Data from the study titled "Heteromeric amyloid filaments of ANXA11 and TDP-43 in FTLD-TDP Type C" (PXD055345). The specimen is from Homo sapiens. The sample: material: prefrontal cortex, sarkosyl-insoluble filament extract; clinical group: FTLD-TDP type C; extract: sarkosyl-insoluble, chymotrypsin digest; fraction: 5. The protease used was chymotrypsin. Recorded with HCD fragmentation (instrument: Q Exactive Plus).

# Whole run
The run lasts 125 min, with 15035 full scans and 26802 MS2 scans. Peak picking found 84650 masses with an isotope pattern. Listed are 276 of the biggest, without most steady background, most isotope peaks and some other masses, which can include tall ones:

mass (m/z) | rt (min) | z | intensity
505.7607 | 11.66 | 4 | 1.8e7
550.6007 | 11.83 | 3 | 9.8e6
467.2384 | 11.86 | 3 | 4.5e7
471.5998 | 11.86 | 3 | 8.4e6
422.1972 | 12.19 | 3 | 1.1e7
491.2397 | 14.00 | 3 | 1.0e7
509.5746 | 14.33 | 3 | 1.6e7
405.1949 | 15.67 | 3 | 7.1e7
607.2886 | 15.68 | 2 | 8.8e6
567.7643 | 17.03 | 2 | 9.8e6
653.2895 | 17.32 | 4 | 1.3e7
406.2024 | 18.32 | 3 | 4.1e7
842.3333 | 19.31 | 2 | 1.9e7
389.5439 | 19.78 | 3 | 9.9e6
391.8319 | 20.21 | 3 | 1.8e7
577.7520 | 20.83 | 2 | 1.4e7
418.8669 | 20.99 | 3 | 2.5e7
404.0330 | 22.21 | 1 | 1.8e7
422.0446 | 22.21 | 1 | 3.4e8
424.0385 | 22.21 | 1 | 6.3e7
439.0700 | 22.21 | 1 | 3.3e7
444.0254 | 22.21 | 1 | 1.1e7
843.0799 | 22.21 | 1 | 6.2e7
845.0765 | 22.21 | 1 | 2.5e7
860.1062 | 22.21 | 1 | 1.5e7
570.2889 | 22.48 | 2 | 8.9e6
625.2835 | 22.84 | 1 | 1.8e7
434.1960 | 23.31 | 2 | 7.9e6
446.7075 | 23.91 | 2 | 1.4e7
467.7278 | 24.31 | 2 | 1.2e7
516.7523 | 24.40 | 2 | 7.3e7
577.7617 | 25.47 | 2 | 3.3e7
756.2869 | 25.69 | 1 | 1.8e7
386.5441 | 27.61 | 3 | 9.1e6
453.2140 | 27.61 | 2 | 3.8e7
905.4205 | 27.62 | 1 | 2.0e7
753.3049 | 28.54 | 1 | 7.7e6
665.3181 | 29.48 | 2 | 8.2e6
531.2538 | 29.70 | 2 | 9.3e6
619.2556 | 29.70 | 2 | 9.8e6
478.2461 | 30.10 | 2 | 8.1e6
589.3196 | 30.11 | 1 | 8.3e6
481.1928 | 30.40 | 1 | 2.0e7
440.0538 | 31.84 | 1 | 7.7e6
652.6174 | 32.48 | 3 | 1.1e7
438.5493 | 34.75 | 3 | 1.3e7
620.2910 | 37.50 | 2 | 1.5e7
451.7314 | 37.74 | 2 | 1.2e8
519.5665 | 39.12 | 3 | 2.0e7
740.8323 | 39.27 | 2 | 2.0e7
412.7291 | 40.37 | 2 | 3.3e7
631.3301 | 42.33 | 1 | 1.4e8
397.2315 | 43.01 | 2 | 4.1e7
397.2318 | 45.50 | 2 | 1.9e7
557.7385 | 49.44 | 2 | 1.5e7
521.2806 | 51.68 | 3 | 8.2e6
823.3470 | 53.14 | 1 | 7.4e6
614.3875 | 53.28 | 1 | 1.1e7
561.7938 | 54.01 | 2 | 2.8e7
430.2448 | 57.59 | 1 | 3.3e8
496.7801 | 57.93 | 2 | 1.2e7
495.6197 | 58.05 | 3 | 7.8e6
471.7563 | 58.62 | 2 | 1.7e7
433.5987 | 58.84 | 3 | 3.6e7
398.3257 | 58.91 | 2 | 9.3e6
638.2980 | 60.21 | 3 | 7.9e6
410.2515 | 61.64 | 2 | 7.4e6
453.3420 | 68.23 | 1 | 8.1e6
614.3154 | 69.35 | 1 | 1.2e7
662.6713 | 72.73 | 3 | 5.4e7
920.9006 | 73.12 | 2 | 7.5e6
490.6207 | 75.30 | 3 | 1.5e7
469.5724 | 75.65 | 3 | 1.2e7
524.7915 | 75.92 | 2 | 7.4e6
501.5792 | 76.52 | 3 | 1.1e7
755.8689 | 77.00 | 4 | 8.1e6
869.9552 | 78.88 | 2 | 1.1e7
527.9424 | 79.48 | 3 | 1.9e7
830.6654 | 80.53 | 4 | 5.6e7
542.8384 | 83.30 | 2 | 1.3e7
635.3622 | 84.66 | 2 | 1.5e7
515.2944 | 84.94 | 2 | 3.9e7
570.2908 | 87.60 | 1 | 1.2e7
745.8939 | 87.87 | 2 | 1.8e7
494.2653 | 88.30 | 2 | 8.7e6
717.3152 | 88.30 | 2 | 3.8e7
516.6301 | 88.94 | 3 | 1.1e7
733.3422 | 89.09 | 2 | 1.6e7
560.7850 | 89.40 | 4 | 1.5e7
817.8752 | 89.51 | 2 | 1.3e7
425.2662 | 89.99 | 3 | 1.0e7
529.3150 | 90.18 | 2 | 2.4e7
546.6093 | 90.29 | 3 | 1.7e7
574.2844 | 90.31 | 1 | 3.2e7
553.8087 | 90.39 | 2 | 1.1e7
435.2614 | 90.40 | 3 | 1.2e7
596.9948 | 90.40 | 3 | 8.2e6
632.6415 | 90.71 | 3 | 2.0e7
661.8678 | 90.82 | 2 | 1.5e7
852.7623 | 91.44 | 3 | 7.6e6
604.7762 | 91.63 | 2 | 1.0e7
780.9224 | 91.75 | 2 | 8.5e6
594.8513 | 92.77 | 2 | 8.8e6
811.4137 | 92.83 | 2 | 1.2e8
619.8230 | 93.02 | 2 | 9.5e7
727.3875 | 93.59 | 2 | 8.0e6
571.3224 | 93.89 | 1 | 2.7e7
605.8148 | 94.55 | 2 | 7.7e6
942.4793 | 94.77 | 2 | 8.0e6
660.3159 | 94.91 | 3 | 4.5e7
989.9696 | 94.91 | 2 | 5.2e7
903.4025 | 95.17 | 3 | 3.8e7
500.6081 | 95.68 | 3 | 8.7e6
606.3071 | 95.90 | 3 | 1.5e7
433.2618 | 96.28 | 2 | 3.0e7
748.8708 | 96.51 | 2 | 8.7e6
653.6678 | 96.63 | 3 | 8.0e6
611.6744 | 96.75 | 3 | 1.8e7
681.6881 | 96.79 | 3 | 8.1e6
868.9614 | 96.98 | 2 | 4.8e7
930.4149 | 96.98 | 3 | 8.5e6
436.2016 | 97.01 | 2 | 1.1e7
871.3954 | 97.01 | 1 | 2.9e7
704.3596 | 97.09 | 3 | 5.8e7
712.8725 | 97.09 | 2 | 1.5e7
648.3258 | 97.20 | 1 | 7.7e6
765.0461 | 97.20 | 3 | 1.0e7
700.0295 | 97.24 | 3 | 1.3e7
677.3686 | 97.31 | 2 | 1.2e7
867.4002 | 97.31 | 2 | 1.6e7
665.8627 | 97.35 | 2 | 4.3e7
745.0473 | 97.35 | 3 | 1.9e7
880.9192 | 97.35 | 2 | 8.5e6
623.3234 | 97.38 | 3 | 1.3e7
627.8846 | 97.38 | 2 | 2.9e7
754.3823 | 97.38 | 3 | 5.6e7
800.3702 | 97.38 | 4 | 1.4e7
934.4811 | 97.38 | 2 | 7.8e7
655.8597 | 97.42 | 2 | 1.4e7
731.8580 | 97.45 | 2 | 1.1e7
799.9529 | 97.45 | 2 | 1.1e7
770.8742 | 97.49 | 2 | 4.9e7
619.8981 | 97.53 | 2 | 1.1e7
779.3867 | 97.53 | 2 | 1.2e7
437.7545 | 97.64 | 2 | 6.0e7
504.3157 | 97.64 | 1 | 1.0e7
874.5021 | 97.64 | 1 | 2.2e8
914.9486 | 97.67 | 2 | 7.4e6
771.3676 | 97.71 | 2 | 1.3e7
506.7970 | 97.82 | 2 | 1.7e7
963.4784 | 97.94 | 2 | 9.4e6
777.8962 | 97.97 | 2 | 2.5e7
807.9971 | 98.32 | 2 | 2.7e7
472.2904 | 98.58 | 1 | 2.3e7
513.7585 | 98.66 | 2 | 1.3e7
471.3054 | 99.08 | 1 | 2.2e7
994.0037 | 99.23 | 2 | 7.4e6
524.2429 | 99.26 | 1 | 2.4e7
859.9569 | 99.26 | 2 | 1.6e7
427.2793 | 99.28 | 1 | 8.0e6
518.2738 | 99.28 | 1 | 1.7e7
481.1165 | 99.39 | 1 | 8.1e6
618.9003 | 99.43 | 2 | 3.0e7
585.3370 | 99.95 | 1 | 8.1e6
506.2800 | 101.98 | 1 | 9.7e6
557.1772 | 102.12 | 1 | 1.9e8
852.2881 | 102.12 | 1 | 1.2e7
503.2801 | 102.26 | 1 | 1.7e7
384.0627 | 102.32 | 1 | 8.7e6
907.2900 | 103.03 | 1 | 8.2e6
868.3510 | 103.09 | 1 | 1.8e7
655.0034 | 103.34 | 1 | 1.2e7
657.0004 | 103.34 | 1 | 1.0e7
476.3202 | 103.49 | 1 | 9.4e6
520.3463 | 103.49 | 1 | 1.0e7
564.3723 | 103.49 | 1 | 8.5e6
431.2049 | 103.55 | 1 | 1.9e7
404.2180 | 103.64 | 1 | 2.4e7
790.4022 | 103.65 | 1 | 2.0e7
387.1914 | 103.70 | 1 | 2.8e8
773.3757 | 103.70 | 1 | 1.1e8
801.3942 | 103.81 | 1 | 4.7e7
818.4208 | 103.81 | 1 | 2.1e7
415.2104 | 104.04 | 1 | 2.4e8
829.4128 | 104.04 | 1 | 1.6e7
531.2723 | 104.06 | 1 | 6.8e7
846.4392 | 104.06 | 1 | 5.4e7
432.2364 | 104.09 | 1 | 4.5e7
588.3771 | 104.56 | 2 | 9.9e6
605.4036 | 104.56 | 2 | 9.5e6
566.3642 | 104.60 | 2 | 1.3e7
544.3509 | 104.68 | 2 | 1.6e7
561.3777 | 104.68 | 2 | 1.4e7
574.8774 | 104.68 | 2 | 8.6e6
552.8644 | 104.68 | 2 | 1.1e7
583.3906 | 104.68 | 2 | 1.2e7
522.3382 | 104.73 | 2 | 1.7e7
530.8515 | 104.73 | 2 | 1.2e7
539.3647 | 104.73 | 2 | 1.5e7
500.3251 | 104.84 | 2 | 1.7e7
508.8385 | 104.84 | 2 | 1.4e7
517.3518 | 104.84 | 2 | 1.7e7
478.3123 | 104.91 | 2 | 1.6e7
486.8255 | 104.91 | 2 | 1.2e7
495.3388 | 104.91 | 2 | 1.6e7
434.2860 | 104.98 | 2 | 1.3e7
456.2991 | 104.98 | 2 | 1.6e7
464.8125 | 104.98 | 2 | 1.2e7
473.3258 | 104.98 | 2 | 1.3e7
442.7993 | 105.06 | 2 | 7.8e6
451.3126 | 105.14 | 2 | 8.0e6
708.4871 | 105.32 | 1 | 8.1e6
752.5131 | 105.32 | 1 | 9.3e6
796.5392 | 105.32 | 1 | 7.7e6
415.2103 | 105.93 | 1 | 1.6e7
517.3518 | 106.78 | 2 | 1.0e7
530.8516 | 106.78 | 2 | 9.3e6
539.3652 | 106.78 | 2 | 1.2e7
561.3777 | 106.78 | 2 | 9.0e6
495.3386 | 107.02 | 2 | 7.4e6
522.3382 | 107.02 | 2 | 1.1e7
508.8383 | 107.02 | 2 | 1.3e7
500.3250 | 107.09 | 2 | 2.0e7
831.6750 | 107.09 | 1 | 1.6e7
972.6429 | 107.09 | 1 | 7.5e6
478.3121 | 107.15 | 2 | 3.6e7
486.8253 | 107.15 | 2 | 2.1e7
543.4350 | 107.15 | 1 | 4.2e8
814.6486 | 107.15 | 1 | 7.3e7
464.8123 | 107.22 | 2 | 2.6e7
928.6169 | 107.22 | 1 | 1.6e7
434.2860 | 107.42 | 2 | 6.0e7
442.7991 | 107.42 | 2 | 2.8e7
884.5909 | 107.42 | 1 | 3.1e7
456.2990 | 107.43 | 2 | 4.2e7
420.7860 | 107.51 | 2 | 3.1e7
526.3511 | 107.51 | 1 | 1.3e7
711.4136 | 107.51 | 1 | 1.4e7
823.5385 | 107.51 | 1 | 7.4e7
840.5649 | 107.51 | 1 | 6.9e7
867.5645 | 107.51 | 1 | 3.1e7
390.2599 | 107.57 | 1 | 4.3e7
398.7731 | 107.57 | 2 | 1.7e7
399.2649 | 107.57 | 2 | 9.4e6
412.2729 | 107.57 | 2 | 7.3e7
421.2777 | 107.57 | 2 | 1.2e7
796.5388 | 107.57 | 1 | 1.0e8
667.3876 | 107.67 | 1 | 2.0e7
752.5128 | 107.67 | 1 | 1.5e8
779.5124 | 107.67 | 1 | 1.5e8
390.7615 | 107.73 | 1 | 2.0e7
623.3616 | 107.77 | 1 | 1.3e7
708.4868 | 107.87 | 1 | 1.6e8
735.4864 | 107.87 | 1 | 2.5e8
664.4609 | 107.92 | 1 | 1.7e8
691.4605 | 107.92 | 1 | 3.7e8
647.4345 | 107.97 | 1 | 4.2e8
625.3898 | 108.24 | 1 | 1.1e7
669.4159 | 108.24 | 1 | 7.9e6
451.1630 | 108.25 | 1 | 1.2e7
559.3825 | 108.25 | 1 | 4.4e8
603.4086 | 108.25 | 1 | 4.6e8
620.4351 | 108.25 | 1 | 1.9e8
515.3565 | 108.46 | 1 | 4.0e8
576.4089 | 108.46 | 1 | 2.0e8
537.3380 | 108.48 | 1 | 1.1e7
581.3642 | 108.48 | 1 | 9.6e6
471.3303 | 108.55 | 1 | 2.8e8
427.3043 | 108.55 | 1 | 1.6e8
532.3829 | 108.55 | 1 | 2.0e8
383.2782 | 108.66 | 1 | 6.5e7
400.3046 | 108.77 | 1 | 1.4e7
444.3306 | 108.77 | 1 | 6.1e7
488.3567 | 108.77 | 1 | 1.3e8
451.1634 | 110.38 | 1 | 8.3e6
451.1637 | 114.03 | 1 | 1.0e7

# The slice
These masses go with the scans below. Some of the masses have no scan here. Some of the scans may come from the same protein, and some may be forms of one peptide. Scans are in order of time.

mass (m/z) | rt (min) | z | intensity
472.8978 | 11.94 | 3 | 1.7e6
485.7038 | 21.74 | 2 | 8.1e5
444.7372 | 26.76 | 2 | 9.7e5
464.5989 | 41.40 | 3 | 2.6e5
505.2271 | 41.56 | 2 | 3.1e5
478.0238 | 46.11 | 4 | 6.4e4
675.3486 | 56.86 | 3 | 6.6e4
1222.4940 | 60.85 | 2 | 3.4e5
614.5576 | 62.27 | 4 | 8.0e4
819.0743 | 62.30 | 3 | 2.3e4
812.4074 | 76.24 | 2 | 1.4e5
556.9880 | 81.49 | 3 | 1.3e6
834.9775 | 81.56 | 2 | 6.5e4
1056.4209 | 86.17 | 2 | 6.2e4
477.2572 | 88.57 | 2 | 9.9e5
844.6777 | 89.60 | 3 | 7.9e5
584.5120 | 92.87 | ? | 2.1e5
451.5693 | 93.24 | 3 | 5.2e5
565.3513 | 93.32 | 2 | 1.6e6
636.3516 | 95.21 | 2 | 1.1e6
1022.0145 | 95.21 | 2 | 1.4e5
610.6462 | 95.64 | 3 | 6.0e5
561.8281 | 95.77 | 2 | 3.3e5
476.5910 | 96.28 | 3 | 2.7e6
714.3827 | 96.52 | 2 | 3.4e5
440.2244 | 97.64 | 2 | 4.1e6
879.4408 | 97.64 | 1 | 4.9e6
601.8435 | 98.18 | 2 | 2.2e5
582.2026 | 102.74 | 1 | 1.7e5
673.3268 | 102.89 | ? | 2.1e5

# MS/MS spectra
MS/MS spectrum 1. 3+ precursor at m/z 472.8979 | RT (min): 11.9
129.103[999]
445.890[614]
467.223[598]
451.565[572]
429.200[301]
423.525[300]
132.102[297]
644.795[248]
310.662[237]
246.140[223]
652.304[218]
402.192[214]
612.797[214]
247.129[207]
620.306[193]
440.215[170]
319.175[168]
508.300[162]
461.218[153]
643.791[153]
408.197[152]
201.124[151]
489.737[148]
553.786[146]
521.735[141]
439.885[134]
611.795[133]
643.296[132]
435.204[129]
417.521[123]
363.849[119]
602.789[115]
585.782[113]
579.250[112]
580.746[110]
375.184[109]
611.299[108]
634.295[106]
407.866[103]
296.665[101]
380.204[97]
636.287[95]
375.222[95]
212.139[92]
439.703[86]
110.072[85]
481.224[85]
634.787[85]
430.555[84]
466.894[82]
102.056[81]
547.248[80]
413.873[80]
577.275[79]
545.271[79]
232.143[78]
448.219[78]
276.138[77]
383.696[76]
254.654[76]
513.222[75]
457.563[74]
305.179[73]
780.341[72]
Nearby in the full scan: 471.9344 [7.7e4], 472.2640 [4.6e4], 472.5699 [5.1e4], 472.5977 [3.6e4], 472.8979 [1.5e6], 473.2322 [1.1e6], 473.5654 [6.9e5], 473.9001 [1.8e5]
Peaks accounted for:
Imm-E 102.056
Imm-H 110.072
b2(2+) 129.103
y1 132.102
b4-NH3(2+) 246.140
y2 247.129
b4(2+) 254.654
internal M[+15.9949]K 276.138
b5-NH3(2+) 310.662
b5(2+) 319.175
b6-NH3(2+) 375.184
y3 375.222
internal KNH 380.204
b6(2+) 383.696
b7-NH3(2+) 439.703
b7(2+) 448.219
parent-CH4SO(3+) 451.565
parent-H2O(3+) 466.894
parent-NH3(3+) 467.223
b4 508.300
b8-NH3(2+) 513.222
b8(2+) 521.735
b9-NH3(2+) 577.275
y9(2+) 580.746
b9(2+) 585.782
y10-CH4SO(2+) 612.797
b10-H2O(2+) 634.295
b10-NH3(2+) 634.787
y10-NH3(2+) 636.287
b10(2+) 643.296
y10(2+) 644.795
y6 780.341
First choice: KKNHEEEM[+15.9949]KDL
Certainty: 99%

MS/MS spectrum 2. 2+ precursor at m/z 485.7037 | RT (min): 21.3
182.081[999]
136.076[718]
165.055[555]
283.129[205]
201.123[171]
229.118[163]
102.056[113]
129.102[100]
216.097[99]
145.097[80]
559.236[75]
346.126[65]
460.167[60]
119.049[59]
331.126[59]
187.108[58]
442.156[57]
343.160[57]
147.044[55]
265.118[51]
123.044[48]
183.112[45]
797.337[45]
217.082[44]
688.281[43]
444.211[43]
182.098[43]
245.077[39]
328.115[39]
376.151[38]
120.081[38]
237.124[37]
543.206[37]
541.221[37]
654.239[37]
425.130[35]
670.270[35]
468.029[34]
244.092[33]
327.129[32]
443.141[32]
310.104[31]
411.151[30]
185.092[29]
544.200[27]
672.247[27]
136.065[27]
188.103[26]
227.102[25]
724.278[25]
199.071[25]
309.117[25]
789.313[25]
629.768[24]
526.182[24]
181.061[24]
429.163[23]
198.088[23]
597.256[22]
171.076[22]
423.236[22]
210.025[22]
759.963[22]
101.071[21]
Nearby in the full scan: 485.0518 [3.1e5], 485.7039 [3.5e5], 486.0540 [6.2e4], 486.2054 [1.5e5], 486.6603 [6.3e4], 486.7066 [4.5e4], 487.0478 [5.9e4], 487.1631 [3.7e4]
Peaks accounted for:
Imm-E 102.056
Imm-Y 136.076
y1 182.081
internal NT-CO 188.103
internal NT-H2O 198.088
internal TD-H2O 199.071
a2 201.123
internal NT 216.097
internal TD 217.082
b2 229.118
internal EN 244.092
internal DE 245.077
y2-H2O 265.118
y2 283.129
internal TDE-H2O 328.115
internal NTD 331.126
b3 343.160
internal TDE 346.126
b4 444.211
internal ENTD 460.167
b5-H2O 541.221
b5 559.236
b6-H2O 670.270
b6 688.281
y6-H2O 724.278
b7 789.313
First choice: VENTDETY
Certainty: 99%

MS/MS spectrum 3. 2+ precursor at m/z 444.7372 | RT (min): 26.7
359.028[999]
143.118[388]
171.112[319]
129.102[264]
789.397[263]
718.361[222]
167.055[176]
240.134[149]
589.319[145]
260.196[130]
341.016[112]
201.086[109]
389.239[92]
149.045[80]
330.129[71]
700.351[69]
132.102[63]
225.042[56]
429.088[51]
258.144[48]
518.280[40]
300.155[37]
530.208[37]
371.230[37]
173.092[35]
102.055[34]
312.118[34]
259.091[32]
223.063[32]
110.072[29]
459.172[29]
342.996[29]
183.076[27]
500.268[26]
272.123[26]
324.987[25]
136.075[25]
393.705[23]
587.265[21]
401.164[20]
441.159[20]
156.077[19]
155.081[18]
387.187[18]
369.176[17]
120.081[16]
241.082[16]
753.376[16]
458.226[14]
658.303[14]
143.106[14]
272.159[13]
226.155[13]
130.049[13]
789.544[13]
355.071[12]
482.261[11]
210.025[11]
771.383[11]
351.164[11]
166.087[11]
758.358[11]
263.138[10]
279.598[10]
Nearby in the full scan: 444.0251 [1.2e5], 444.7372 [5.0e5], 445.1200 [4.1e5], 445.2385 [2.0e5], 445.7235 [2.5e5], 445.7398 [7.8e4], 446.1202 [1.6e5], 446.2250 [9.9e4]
Peaks accounted for:
Imm-E 102.055
y1 132.102
a2 143.118
b2 171.112
y2 260.196
internal AEA 272.123
a3 272.159
b3 300.155
internal EAE-H2O 312.118
internal EAE 330.129
internal EEK-H2O 369.176
y3-H2O 371.230
internal EEK 387.187
y3 389.239
internal AEAE 401.164
internal AEEK 458.226
internal EAEE 459.172
y4-H2O 500.268
y4 518.280
y5 589.319
y6-H2O 700.351
y6 718.361
y7-H2O 771.383
y7 789.397
First choice: VAEAEEKL
Certainty: 99%

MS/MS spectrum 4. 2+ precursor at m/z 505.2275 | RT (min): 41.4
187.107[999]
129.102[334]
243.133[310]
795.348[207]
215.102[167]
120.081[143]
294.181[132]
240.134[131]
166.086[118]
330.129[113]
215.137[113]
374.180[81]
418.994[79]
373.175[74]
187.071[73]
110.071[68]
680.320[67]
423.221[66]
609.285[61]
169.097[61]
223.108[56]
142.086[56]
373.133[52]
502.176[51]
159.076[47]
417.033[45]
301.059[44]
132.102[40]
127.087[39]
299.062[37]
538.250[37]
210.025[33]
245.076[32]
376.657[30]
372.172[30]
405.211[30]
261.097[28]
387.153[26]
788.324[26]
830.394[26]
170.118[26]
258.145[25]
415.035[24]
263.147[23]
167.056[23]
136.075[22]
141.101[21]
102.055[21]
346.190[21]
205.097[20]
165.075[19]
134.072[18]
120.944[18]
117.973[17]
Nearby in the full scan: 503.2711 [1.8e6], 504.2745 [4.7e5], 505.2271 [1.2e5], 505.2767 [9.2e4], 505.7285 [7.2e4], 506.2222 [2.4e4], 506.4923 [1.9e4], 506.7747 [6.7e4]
Peaks accounted for:
Imm-E 102.055
Imm-F 120.081
internal DA-CO 159.076
y1 166.086
internal DA 187.071
a2 187.107
b2 215.102
internal EK-H2O 240.134
internal DE 245.076
internal EK 258.145
y2 294.181
b3 330.129
internal DAAD 373.133
internal AADE 387.153
y3-H2O 405.211
y3 423.221
y4 538.250
y5 609.285
y6 680.320
y7 795.348
First choice: DVDAADEKF
Certainty: 99%

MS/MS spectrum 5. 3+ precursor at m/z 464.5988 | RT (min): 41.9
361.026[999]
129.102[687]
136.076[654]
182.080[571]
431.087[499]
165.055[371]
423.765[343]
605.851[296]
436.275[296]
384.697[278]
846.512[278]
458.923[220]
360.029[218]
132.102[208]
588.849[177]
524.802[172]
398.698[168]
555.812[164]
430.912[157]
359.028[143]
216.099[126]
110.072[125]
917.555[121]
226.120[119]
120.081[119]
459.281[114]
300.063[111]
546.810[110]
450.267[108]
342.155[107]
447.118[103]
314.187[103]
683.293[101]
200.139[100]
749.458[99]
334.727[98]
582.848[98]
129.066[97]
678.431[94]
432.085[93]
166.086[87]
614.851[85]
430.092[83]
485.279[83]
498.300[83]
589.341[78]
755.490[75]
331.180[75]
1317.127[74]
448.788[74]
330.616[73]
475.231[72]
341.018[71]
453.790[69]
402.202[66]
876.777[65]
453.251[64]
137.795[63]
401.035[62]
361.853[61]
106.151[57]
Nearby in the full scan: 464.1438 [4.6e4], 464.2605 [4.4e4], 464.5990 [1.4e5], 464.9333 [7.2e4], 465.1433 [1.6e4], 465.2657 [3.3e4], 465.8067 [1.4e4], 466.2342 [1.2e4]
Peaks accounted for:
Imm-Y 136.076
y1 182.080
b2 216.099
internal KMA 331.180
y7(2+) 423.765
parent-NH3(3+) 458.923
y8(2+) 459.281
b4 475.231
y9(2+) 524.802
y10(2+) 588.849
b11(2+) 605.851
y5 678.431
y6 749.458
y7 846.512
y8 917.555
First choice: TNKMAPALRKVY
Certainty: 99%

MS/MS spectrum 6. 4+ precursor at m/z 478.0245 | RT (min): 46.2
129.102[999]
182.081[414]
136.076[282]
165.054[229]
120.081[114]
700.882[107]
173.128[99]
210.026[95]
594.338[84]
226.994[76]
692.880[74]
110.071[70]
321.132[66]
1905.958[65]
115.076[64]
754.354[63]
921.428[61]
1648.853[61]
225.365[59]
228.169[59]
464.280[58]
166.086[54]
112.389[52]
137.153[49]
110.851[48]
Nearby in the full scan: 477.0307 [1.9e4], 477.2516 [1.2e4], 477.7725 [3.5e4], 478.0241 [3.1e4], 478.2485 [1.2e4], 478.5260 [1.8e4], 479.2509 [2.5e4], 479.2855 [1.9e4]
Peaks accounted for: nothing assigned
First choice: not identified

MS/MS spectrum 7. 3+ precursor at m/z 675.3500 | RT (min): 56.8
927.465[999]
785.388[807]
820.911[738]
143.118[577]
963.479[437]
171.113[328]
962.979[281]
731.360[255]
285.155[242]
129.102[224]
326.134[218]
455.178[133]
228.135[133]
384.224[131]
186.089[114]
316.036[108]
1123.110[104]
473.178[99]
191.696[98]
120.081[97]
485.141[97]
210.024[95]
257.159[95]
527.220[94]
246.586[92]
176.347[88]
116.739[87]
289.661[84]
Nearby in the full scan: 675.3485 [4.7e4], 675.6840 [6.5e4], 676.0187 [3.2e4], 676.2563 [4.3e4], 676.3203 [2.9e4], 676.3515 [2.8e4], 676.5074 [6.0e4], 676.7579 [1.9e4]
Peaks accounted for:
Imm-F 120.081
a2 143.118
b2 171.113
b3 228.135
a4 257.159
b4 285.155
b5 384.224
y15(2+) 785.388
y16(2+) 820.911
y19(2+) 927.465
y20(2+) 962.979
y20(2+) isotope 963.479
First choice: VAGGVAPAGPDGRARPSDQVF
Certainty: 90%

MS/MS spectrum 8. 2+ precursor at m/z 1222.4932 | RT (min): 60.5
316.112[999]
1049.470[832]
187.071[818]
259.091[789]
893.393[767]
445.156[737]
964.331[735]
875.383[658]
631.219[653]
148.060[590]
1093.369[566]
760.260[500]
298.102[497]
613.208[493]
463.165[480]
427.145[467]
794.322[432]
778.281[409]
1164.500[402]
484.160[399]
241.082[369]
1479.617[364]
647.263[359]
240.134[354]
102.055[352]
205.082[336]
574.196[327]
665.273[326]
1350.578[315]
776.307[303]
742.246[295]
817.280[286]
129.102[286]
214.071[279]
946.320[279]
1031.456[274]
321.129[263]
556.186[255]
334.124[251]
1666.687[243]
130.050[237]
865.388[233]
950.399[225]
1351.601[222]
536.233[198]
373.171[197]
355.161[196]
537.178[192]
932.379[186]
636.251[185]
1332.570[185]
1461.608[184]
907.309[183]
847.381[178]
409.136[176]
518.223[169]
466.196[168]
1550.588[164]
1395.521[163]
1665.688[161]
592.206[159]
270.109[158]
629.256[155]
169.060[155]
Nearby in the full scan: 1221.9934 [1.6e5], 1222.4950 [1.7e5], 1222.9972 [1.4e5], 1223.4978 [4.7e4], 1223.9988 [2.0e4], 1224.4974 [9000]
Peaks accounted for: nothing assigned
First choice: no confident match

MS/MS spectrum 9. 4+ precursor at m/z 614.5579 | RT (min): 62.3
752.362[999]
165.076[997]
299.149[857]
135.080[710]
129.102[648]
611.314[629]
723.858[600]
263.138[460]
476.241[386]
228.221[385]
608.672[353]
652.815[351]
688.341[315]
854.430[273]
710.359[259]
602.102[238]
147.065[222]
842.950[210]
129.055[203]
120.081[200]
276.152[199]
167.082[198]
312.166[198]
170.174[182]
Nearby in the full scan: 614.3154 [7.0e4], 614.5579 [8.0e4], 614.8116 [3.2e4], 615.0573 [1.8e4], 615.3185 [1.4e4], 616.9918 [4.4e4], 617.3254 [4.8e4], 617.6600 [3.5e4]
Peaks accounted for:
Imm-F 120.081
y9(2+) 476.241
y5 611.314
b12(2+) 652.815
b13(2+) 688.341
b14(2+) 723.858
b15(2+) 752.362
y8 854.430
First choice: RFDLSGSRGEAQAAGPSGVSVSRY via the M+1 peak
Certainty: 90%

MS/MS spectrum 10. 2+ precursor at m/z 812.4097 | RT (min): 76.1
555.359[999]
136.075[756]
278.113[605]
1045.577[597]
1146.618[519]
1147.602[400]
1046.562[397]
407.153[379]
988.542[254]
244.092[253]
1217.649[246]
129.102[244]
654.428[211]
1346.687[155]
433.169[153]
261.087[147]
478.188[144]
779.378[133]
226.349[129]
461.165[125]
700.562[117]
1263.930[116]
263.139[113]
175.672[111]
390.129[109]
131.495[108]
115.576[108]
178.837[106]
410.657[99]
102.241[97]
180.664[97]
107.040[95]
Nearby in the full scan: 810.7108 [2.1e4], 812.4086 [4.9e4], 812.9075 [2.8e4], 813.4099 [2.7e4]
Peaks accounted for:
Imm-Y 136.075
internal NE 244.092
b2-NH3 261.087
internal YV 263.139
b2 278.113
b3-NH3 390.129
b3 407.153
b4-NH3 461.165
b4 478.188
y5 555.359
y6 654.428
y9 988.542
y10 1045.577
y11 1146.618
y12 1217.649
y13 1346.687
First choice: YNEATGGNYVPRAVL
Certainty: 99%

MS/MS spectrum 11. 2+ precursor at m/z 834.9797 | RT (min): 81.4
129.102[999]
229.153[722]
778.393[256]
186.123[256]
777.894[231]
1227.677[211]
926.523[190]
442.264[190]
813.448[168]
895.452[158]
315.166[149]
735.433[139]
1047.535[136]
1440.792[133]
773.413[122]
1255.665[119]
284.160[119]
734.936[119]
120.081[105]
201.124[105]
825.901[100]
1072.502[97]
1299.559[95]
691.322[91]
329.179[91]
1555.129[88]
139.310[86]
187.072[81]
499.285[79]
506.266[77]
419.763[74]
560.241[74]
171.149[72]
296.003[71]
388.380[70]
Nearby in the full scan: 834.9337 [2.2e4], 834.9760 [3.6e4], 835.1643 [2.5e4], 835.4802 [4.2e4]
Peaks accounted for:
y2 229.153
internal EGK 315.166
b3 329.179
b4 442.264
b5 499.285
y15(2+) 734.936
y15(2+) isotope 735.433
b9 813.448
b10 926.523
y13 1227.677
b13 1255.665
b15 1440.792
First choice: AEKLGGSAVISLEGKPL
Certainty: 99%

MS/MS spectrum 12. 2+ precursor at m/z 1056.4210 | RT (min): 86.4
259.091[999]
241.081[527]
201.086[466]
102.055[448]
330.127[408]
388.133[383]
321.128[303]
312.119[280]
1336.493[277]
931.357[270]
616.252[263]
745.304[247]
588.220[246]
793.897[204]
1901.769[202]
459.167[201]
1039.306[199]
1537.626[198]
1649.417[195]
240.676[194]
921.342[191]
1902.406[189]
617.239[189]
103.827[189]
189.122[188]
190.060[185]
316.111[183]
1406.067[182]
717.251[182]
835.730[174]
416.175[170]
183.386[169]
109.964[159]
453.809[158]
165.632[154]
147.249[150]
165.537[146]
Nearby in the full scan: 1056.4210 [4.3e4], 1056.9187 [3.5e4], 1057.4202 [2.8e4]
Peaks accounted for:
Imm-E 102.055
y2 189.122
b4 416.175
b6 616.252
b7 745.304
b9 931.357
b12 1336.493
First choice: QDATAEEGEFEEEAEEEVA
Certainty: 90%

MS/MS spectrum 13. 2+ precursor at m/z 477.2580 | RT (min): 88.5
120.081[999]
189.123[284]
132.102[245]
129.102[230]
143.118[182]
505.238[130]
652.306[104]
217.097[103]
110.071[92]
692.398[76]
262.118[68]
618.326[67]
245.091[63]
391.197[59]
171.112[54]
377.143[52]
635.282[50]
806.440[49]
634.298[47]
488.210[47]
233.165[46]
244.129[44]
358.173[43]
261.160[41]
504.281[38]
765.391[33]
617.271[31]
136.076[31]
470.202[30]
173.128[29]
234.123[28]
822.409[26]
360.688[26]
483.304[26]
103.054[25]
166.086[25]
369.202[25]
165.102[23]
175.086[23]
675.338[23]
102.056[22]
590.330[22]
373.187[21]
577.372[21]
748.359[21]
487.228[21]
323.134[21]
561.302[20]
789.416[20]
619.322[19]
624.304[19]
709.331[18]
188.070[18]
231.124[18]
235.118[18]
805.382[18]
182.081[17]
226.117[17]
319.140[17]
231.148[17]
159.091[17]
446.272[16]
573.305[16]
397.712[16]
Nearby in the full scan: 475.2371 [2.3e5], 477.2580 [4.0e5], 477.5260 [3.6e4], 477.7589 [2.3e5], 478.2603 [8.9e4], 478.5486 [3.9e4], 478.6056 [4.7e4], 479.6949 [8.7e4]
Peaks accounted for:
Imm-F 120.081
y1 132.102
y2-H2O 171.112
y2 189.123
internal FI-CO 233.165
a2 234.123
internal DK 244.129
b2-NH3 245.091
internal FI 261.160
b2 262.118
internal NDK 358.173
b3 377.143
internal DKF 391.197
internal KFIG 446.272
b4-H2O 487.228
b4-NH3 488.210
internal DKFI 504.281
b4 505.238
y5 577.372
b5-H2O 634.298
b5-NH3 635.282
b5 652.306
y6 692.398
b6-NH3 748.359
b6 765.391
y7-NH3 789.416
b7-NH3 805.382
y7 806.440
b7 822.409
First choice: FNDKFIGL
Certainty: 99%

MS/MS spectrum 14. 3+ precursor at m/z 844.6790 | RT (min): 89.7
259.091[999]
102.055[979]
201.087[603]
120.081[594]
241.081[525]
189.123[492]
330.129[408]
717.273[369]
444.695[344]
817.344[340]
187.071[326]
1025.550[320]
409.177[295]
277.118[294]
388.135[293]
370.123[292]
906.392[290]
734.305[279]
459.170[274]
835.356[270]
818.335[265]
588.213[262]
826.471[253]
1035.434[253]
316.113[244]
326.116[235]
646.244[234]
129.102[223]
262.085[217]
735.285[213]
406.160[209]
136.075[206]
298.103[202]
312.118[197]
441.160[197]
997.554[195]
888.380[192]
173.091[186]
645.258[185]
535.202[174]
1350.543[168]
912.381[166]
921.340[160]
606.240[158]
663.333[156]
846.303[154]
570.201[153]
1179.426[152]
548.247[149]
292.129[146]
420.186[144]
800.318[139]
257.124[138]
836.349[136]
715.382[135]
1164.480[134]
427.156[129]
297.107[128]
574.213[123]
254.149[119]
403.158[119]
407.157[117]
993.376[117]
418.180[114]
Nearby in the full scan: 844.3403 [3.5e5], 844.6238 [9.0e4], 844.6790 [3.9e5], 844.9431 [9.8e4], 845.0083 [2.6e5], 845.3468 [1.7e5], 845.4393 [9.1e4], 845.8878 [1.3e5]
Peaks accounted for:
Imm-E 102.055
Imm-F 120.081
Imm-Y 136.075
y2 189.123
b2 257.124
internal EEG-H2O 298.103
internal AEE-H2O 312.118
internal EEG 316.113
internal AEE 330.129
internal EEE-H2O 370.123
internal EEE 388.135
b3-NH3 403.158
internal EFE 406.160
internal YQD 407.157
b3 420.186
internal EEEA 459.170
internal EFEE 535.202
b4 548.247
b5-H2O 645.258
b5-NH3 646.244
b6 734.305
b7-H2O 817.344
b7-NH3 818.335
b7 835.356
b8-H2O 888.380
b8 906.392
b9 1035.434
b10 1164.480
b12 1350.543
First choice: QQYQDATAEEGEFEEEAEEEVA via the M+1 peak
Certainty: 90%

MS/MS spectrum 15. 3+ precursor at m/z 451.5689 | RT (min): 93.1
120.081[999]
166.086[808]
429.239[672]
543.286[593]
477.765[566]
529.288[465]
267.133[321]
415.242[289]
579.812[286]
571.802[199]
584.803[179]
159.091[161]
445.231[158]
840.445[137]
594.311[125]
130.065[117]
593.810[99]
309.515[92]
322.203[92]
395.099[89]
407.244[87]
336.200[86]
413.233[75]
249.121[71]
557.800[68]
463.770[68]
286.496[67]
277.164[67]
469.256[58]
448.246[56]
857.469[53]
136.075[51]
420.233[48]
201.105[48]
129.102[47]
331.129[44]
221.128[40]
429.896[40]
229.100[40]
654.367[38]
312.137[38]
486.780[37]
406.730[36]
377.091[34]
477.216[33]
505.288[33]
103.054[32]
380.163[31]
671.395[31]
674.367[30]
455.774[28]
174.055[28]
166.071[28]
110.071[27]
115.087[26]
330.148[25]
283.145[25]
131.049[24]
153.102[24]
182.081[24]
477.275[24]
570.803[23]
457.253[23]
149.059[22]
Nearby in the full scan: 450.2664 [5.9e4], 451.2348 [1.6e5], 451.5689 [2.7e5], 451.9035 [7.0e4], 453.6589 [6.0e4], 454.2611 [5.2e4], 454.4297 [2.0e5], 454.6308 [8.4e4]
Peaks accounted for:
Imm-F 120.081
Imm-W 159.091
y1 166.086
internal PM-CO 201.105
internal PM 229.100
y2-H2O 249.121
y2 267.133
internal PMT-H2O 312.137
internal PMT 330.148
b6(2+) 336.200
y3-H2O 380.163
b7-H2O(2+) 420.233
b7(2+) 429.239
parent-H2O(3+) 445.231
b8-NH3(2+) 469.256
y4-H2O 477.216
b8(2+) 477.765
b9(2+) 543.286
b10-H2O(2+) 584.803
b10(2+) 593.810
b10(2+) isotope 594.311
b6-NH3 654.367
b6 671.395
b7-NH3 840.445
b7 857.469
First choice: ARRSSLWPMTF via the M+1 peak
Certainty: 99%

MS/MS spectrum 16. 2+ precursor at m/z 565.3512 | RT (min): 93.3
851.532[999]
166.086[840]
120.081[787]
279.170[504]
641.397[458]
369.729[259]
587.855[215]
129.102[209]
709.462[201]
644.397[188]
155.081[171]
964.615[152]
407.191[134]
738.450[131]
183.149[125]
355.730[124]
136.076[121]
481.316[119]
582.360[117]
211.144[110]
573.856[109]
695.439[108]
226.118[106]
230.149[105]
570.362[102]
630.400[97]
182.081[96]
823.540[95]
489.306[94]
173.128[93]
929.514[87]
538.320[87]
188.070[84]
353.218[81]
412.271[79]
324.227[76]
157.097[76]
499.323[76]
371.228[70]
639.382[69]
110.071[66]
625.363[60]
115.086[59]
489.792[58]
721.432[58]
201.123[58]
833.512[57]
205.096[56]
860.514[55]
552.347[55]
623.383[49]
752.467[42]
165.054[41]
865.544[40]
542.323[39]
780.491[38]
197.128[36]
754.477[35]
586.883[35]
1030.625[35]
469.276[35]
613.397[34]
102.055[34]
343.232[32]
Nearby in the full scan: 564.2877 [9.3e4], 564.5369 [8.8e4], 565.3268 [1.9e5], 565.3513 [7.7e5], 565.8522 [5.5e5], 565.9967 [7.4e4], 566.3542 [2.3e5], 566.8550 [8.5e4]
Peaks accounted for:
Imm-F 120.081
a2 129.102
b2 157.097
y1 166.086
internal PI-CO 183.149
internal PI 211.144
internal TK 230.149
y2 279.170
internal PIL 324.227
a4 343.232
b4-H2O 353.218
b8(2+) 369.729
b4 371.228
b5-H2O 481.316
y4 489.306
b5 499.323
b6-H2O 552.347
b6 570.362
b7-H2O 623.383
b7 641.397
b8 738.450
a9 823.540
b9 851.532
y8 860.514
b10 964.615
y10 1030.625
First choice: VGITKAAPILF
Certainty: 99%

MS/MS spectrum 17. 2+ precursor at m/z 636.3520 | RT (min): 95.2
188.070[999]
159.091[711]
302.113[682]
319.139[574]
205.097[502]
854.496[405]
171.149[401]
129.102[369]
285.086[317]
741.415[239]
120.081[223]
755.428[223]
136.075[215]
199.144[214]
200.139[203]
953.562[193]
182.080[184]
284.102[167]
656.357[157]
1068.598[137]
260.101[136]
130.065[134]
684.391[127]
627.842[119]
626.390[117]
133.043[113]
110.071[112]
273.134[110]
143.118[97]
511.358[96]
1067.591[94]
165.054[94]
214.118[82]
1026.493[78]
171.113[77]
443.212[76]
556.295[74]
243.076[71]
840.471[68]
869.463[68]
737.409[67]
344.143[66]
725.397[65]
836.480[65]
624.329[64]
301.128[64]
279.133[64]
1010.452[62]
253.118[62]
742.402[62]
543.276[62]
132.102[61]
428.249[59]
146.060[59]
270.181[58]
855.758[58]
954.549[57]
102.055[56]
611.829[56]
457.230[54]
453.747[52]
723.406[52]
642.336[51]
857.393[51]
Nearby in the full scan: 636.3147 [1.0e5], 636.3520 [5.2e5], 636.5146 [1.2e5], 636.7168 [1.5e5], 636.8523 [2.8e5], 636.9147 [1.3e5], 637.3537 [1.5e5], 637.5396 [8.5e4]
Peaks accounted for:
internal VA-CO 143.118
Imm-W 159.091
internal VA 171.113
a2 171.149
b2 199.144
internal AK 200.139
y1 205.097
internal VN 214.118
b3 270.181
y2-H2O 301.128
y2-NH3 302.113
y2 319.139
internal LDD 344.143
internal AKLD 428.249
internal DDLV 443.212
internal LDDL 457.230
b5 511.358
b6 626.390
parent-NH3(2+) 627.842
b7-H2O 723.406
b7 741.415
b8-H2O 836.480
b8 854.496
b9 953.562
First choice: VVAKLDDLVNW
Certainty: 99%

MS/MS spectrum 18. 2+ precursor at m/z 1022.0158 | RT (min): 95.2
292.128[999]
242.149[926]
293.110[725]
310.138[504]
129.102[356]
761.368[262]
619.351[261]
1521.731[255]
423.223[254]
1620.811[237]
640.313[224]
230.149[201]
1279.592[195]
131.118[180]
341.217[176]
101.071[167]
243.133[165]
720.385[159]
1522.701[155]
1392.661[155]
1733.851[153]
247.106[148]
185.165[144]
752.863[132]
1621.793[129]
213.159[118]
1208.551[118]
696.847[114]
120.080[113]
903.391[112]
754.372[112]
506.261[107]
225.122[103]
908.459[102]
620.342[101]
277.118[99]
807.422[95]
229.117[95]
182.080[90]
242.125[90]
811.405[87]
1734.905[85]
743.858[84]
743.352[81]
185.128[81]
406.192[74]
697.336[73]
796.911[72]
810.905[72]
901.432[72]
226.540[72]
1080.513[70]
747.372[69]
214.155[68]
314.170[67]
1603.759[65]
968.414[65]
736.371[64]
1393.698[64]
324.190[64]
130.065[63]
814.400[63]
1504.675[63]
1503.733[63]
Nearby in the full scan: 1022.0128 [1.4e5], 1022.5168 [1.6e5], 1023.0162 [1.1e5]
Peaks accounted for:
Imm-Q 101.071
Imm-F 120.080
y1 182.080
internal AL 185.128
internal VL-CO 185.165
internal VL 213.159
internal LQ-CO 214.155
internal EI-H2O 225.122
internal EV 229.117
b2 230.149
internal LQ 242.149
internal EI 243.133
internal FE 277.118
y2-H2O 292.128
y2-NH3 293.110
y2 310.138
internal ALE 314.170
internal VLQ 341.217
y3-NH3 406.192
y3 423.223
b4 506.261
b5 619.351
b12(2+) 640.313
b13(2+) 696.847
b6 720.385
b14-NH3(2+) 752.863
b14(2+) 761.368
b7 807.422
b15(2+) 810.905
b15(2+) isotope 811.405
b8 908.459
b10 1080.513
b12 1279.592
b14-H2O 1503.733
b14 1521.731
b15-NH3 1603.759
b15 1620.811
First choice: TKFEITSTGDQALEVLQY
Certainty: 99%

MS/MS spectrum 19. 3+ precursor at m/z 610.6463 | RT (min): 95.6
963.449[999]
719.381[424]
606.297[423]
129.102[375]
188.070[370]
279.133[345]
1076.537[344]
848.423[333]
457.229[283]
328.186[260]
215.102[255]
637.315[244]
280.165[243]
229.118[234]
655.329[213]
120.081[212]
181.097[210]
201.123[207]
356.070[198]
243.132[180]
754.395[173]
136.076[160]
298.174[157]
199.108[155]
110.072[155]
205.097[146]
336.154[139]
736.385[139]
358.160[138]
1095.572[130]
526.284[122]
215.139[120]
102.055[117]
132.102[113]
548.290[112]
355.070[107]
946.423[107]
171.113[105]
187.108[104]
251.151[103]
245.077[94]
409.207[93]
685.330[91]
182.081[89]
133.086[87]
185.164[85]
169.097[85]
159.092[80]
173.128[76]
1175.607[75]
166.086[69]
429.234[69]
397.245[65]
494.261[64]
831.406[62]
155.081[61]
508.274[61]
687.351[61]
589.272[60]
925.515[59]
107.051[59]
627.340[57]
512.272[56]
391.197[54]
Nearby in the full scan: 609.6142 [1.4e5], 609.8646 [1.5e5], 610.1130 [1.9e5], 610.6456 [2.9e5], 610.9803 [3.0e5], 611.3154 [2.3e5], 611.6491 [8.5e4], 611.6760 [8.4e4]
Peaks accounted for:
Imm-E 102.055
Imm-Y 136.076
internal GP 155.081
internal PT-CO 171.113
internal TV-CO 173.128
internal PT-H2O 181.097
y1 182.081
a2 187.108
internal PT 199.108
internal TV 201.123
b2 215.102
internal LE-CO 215.139
internal DL 229.118
internal LE 243.132
internal DE 245.077
y2 279.133
internal PTV-H2O 280.165
internal PTV 298.174
b3 328.186
y3 336.154
internal DLE 358.160
a4 429.234
b4 457.229
internal PTVID 526.284
y5-NH3 589.272
y5 606.297
b6-H2O 637.315
b6 655.329
y12(2+) 687.351
y6 719.381
b7-H2O 736.385
b7 754.395
y7 848.423
y8-NH3 946.423
y8 963.449
y9 1076.537
y10 1175.607
First choice: VDLEPTVIDEIRNGPY
Certainty: 99%

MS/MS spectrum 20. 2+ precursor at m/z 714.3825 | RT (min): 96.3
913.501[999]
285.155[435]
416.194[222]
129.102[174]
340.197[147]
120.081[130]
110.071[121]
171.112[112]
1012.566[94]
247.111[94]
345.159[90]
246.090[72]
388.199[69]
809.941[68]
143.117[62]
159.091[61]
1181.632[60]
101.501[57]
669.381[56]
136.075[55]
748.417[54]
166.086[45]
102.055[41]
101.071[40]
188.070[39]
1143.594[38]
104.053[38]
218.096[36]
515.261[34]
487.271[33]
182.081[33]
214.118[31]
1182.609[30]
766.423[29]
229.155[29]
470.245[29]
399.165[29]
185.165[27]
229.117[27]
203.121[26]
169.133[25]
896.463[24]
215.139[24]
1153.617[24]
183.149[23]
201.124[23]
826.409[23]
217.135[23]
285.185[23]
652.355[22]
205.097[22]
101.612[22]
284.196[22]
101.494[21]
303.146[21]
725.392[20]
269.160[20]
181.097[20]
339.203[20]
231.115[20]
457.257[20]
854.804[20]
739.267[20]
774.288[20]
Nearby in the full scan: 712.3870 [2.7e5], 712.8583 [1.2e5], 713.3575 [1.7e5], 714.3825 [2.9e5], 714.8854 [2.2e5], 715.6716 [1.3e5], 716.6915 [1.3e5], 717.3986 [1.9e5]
Peaks accounted for:
Imm-M 104.053
Imm-H 110.071
Imm-F 120.081
a2 143.117
y1 166.086
b2 171.112
internal MV-CO 203.121
internal VN 214.118
internal NM-CO 218.096
internal MV 231.115
internal NM 246.090
b3 285.155
y2 303.146
internal VNM 345.159
a4 388.199
b4-NH3 399.165
b4 416.194
y7(2+) 457.257
a5 487.271
b5 515.261
y5-NH3 652.355
y5 669.381
y7 913.501
y8 1012.566
First choice: AVNMVPFPRLHF
Certainty: 99%

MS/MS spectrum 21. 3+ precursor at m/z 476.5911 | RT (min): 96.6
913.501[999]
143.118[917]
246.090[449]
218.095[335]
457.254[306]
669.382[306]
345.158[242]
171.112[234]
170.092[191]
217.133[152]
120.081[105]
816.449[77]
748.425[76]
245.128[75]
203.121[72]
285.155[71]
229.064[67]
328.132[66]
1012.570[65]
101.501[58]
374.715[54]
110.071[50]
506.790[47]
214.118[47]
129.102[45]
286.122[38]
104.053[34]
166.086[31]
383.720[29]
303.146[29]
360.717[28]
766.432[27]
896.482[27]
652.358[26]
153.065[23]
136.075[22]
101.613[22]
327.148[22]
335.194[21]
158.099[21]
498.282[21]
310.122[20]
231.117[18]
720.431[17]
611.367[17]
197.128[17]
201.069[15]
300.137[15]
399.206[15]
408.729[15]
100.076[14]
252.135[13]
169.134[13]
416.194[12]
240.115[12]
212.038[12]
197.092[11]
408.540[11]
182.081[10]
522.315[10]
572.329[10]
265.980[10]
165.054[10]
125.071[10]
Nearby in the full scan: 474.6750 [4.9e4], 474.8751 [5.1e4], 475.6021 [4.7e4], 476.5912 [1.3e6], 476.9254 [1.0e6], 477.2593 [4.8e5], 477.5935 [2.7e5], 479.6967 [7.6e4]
The same neutral mass as scan 20, in a different charge state and at about the same time. The peaks in common include that scan's b3, b4, y1, y2, y5, y7, y7(2+) and y8.
Peaks accounted for:
Imm-M 104.053
Imm-H 110.071
Imm-F 120.081
a2 143.118
y1 166.086
internal VP-CO 169.134
b2 171.112
internal VP 197.128
internal MV-CO 203.121
internal VN 214.118
internal PF-CO 217.133
internal NM-CO 218.095
internal MV 231.117
internal PF 245.128
internal NM 246.090
b3 285.155
y2 303.146
y5(2+) 335.194
internal VNM 345.158
y6(2+) 408.729
b4 416.194
y7(2+) 457.254
internal PFPR 498.282
y8(2+) 506.790
y4 572.329
internal PFPRL 611.367
y5-NH3 652.358
y5 669.382
internal PFPRLH 748.425
y6 816.449
y7-NH3 896.482
y7 913.501
y8 1012.570
First choice: AVNMVPFPRLHF
Certainty: 99%

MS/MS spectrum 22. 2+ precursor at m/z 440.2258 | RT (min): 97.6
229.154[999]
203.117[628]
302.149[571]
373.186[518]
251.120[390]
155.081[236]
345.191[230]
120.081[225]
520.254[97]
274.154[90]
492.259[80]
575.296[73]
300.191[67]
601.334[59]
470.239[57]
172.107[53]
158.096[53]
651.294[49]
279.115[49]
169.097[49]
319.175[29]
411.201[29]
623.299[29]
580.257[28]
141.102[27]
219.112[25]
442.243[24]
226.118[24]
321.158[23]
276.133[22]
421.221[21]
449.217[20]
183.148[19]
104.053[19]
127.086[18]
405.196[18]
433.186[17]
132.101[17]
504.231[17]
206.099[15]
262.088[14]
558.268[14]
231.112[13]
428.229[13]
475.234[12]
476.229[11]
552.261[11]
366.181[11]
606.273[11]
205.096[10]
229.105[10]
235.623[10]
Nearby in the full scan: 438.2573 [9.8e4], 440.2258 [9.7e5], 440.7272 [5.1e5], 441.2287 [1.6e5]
Peaks accounted for:
Imm-M 104.053
Imm-F 120.081
y1 132.101
y2 229.154
a2 251.120
internal GFA 276.133
b2 279.115
y3 300.191
internal PGF 302.149
internal PGFA 373.186
a4 405.196
b4 433.186
internal PGFAP 470.239
a5 552.261
b5 580.257
y6 601.334
a6 623.299
b6 651.294
First choice: FMPGFAPL
Certainty: 99%

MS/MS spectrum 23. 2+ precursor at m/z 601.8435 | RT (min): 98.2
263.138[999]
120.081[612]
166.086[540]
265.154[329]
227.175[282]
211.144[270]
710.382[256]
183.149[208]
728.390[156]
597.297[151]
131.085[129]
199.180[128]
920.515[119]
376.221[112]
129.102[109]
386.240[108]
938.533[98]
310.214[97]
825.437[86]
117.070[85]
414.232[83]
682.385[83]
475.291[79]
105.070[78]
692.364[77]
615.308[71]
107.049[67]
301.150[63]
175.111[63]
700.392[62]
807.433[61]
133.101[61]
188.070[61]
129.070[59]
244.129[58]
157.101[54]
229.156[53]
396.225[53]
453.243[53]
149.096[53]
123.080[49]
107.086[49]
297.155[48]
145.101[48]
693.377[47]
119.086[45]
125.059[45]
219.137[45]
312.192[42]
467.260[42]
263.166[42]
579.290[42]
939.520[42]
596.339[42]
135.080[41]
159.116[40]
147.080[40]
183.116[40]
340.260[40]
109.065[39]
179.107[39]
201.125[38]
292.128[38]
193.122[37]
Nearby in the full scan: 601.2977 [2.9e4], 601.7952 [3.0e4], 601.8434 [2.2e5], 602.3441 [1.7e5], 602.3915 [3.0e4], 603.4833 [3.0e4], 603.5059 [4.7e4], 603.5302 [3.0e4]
Peaks accounted for:
Imm-F 120.081
y1 166.086
b3 244.129
y2 265.154
b4 301.150
internal PIV 310.214
a5 386.240
b5-H2O 396.225
b5 414.232
b6-H2O 453.243
y4 475.291
b8-H2O 597.297
b8 615.308
b9-H2O 710.382
b9 728.390
b10-H2O 807.433
b10 825.437
b11-H2O 920.515
b11 938.533
First choice: SGVGIGGSIPIVF
Certainty: 99%

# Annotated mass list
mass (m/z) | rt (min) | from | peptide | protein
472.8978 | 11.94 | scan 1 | KKNHEEEM[+15.9949]KDL | KRT10 (or a close relative), a contaminant
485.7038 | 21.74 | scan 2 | VENTDETY | TUBB4A (or a close relative)
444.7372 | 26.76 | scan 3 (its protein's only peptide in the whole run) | VAEAEEKL | CLIP2 (rests on one peptide)
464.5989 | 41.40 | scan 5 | TNKMAPALRKVY | NDUFS7
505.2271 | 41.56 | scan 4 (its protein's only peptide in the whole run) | DVDAADEKF | XRN2 (rests on one peptide)
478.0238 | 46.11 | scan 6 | unassigned | -
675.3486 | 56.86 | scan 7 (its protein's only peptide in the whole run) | VAGGVAPAGPDGRARPSDQVF | KBTBD11 (rests on one peptide)
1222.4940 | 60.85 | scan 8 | unassigned | -
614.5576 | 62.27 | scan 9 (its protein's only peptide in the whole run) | RFDLSGSRGEAQAAGPSGVSVSRY via the M+1 peak | KBTBD11 (rests on one peptide)
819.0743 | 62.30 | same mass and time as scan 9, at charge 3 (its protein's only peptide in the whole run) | RFDLSGSRGEAQAAGPSGVSVSRY via the M+1 peak | KBTBD11 (rests on one peptide)
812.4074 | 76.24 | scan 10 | YNEATGGNYVPRAVL | TUBB4A
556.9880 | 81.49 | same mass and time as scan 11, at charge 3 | AEKLGGSAVISLEGKPL | CFL1
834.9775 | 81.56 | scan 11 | AEKLGGSAVISLEGKPL | CFL1
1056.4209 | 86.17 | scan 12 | QDATAEEGEFEEEAEEEVA | TUBB4A
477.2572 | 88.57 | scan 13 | FNDKFIGL | SV2A
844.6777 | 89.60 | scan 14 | QQYQDATAEEGEFEEEAEEEVA via the M+1 peak | TUBB4A
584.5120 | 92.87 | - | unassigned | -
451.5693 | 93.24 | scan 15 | ARRSSLWPMTF via the M+1 peak | NDUFS7
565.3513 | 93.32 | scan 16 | VGITKAAPILF | SV2A
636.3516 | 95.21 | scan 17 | VVAKLDDLVNW | NDUFS7
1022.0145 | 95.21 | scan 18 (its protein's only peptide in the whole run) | TKFEITSTGDQALEVLQY | PDPR (rests on one peptide)
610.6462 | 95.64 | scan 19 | VDLEPTVIDEIRNGPY | TUBA4A
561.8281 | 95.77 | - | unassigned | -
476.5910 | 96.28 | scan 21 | AVNMVPFPRLHF | TUBB4A (or a close relative)
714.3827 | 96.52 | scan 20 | AVNMVPFPRLHF | TUBB4A (or a close relative)
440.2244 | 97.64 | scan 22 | FMPGFAPL | TUBB4A (or a close relative)
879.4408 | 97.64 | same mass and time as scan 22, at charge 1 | FMPGFAPL | TUBB4A (or a close relative)
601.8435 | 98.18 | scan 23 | SGVGIGGSIPIVF | SV2A
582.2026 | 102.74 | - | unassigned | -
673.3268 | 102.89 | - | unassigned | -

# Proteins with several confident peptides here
- Scans 2, 10, 12, 14, 20, 21 and 22: 6 peptides of Tubulin beta-4A chain (TUBB4A, P04350). These scans cover residues 51-65, 193-200, 254-273 and 423-444 of its 444 residues. 3 of the peptides could also come from a close relative.
- Scans 5, 15 and 17: 3 peptides of NADH dehydrogenase [ubiquinone] iron-sulfur protein 7, mitochondrial (NDUFS7, O75251). These scans cover residues 63-84 and 127-138 of its 213 residues.
- Scans 7 and 9: 2 peptides of Kelch repeat and BTB domain-containing protein 11 (KBTBD11, O94819). These scans cover residues 363-383 and 504-527 of its 623 residues.
- Scans 13, 16 and 23: 3 peptides of Synaptic vesicle glycoprotein 2A (SV2A, Q7L0J3). These scans cover residues 265-277, 512-519 and 708-718 of its 742 residues.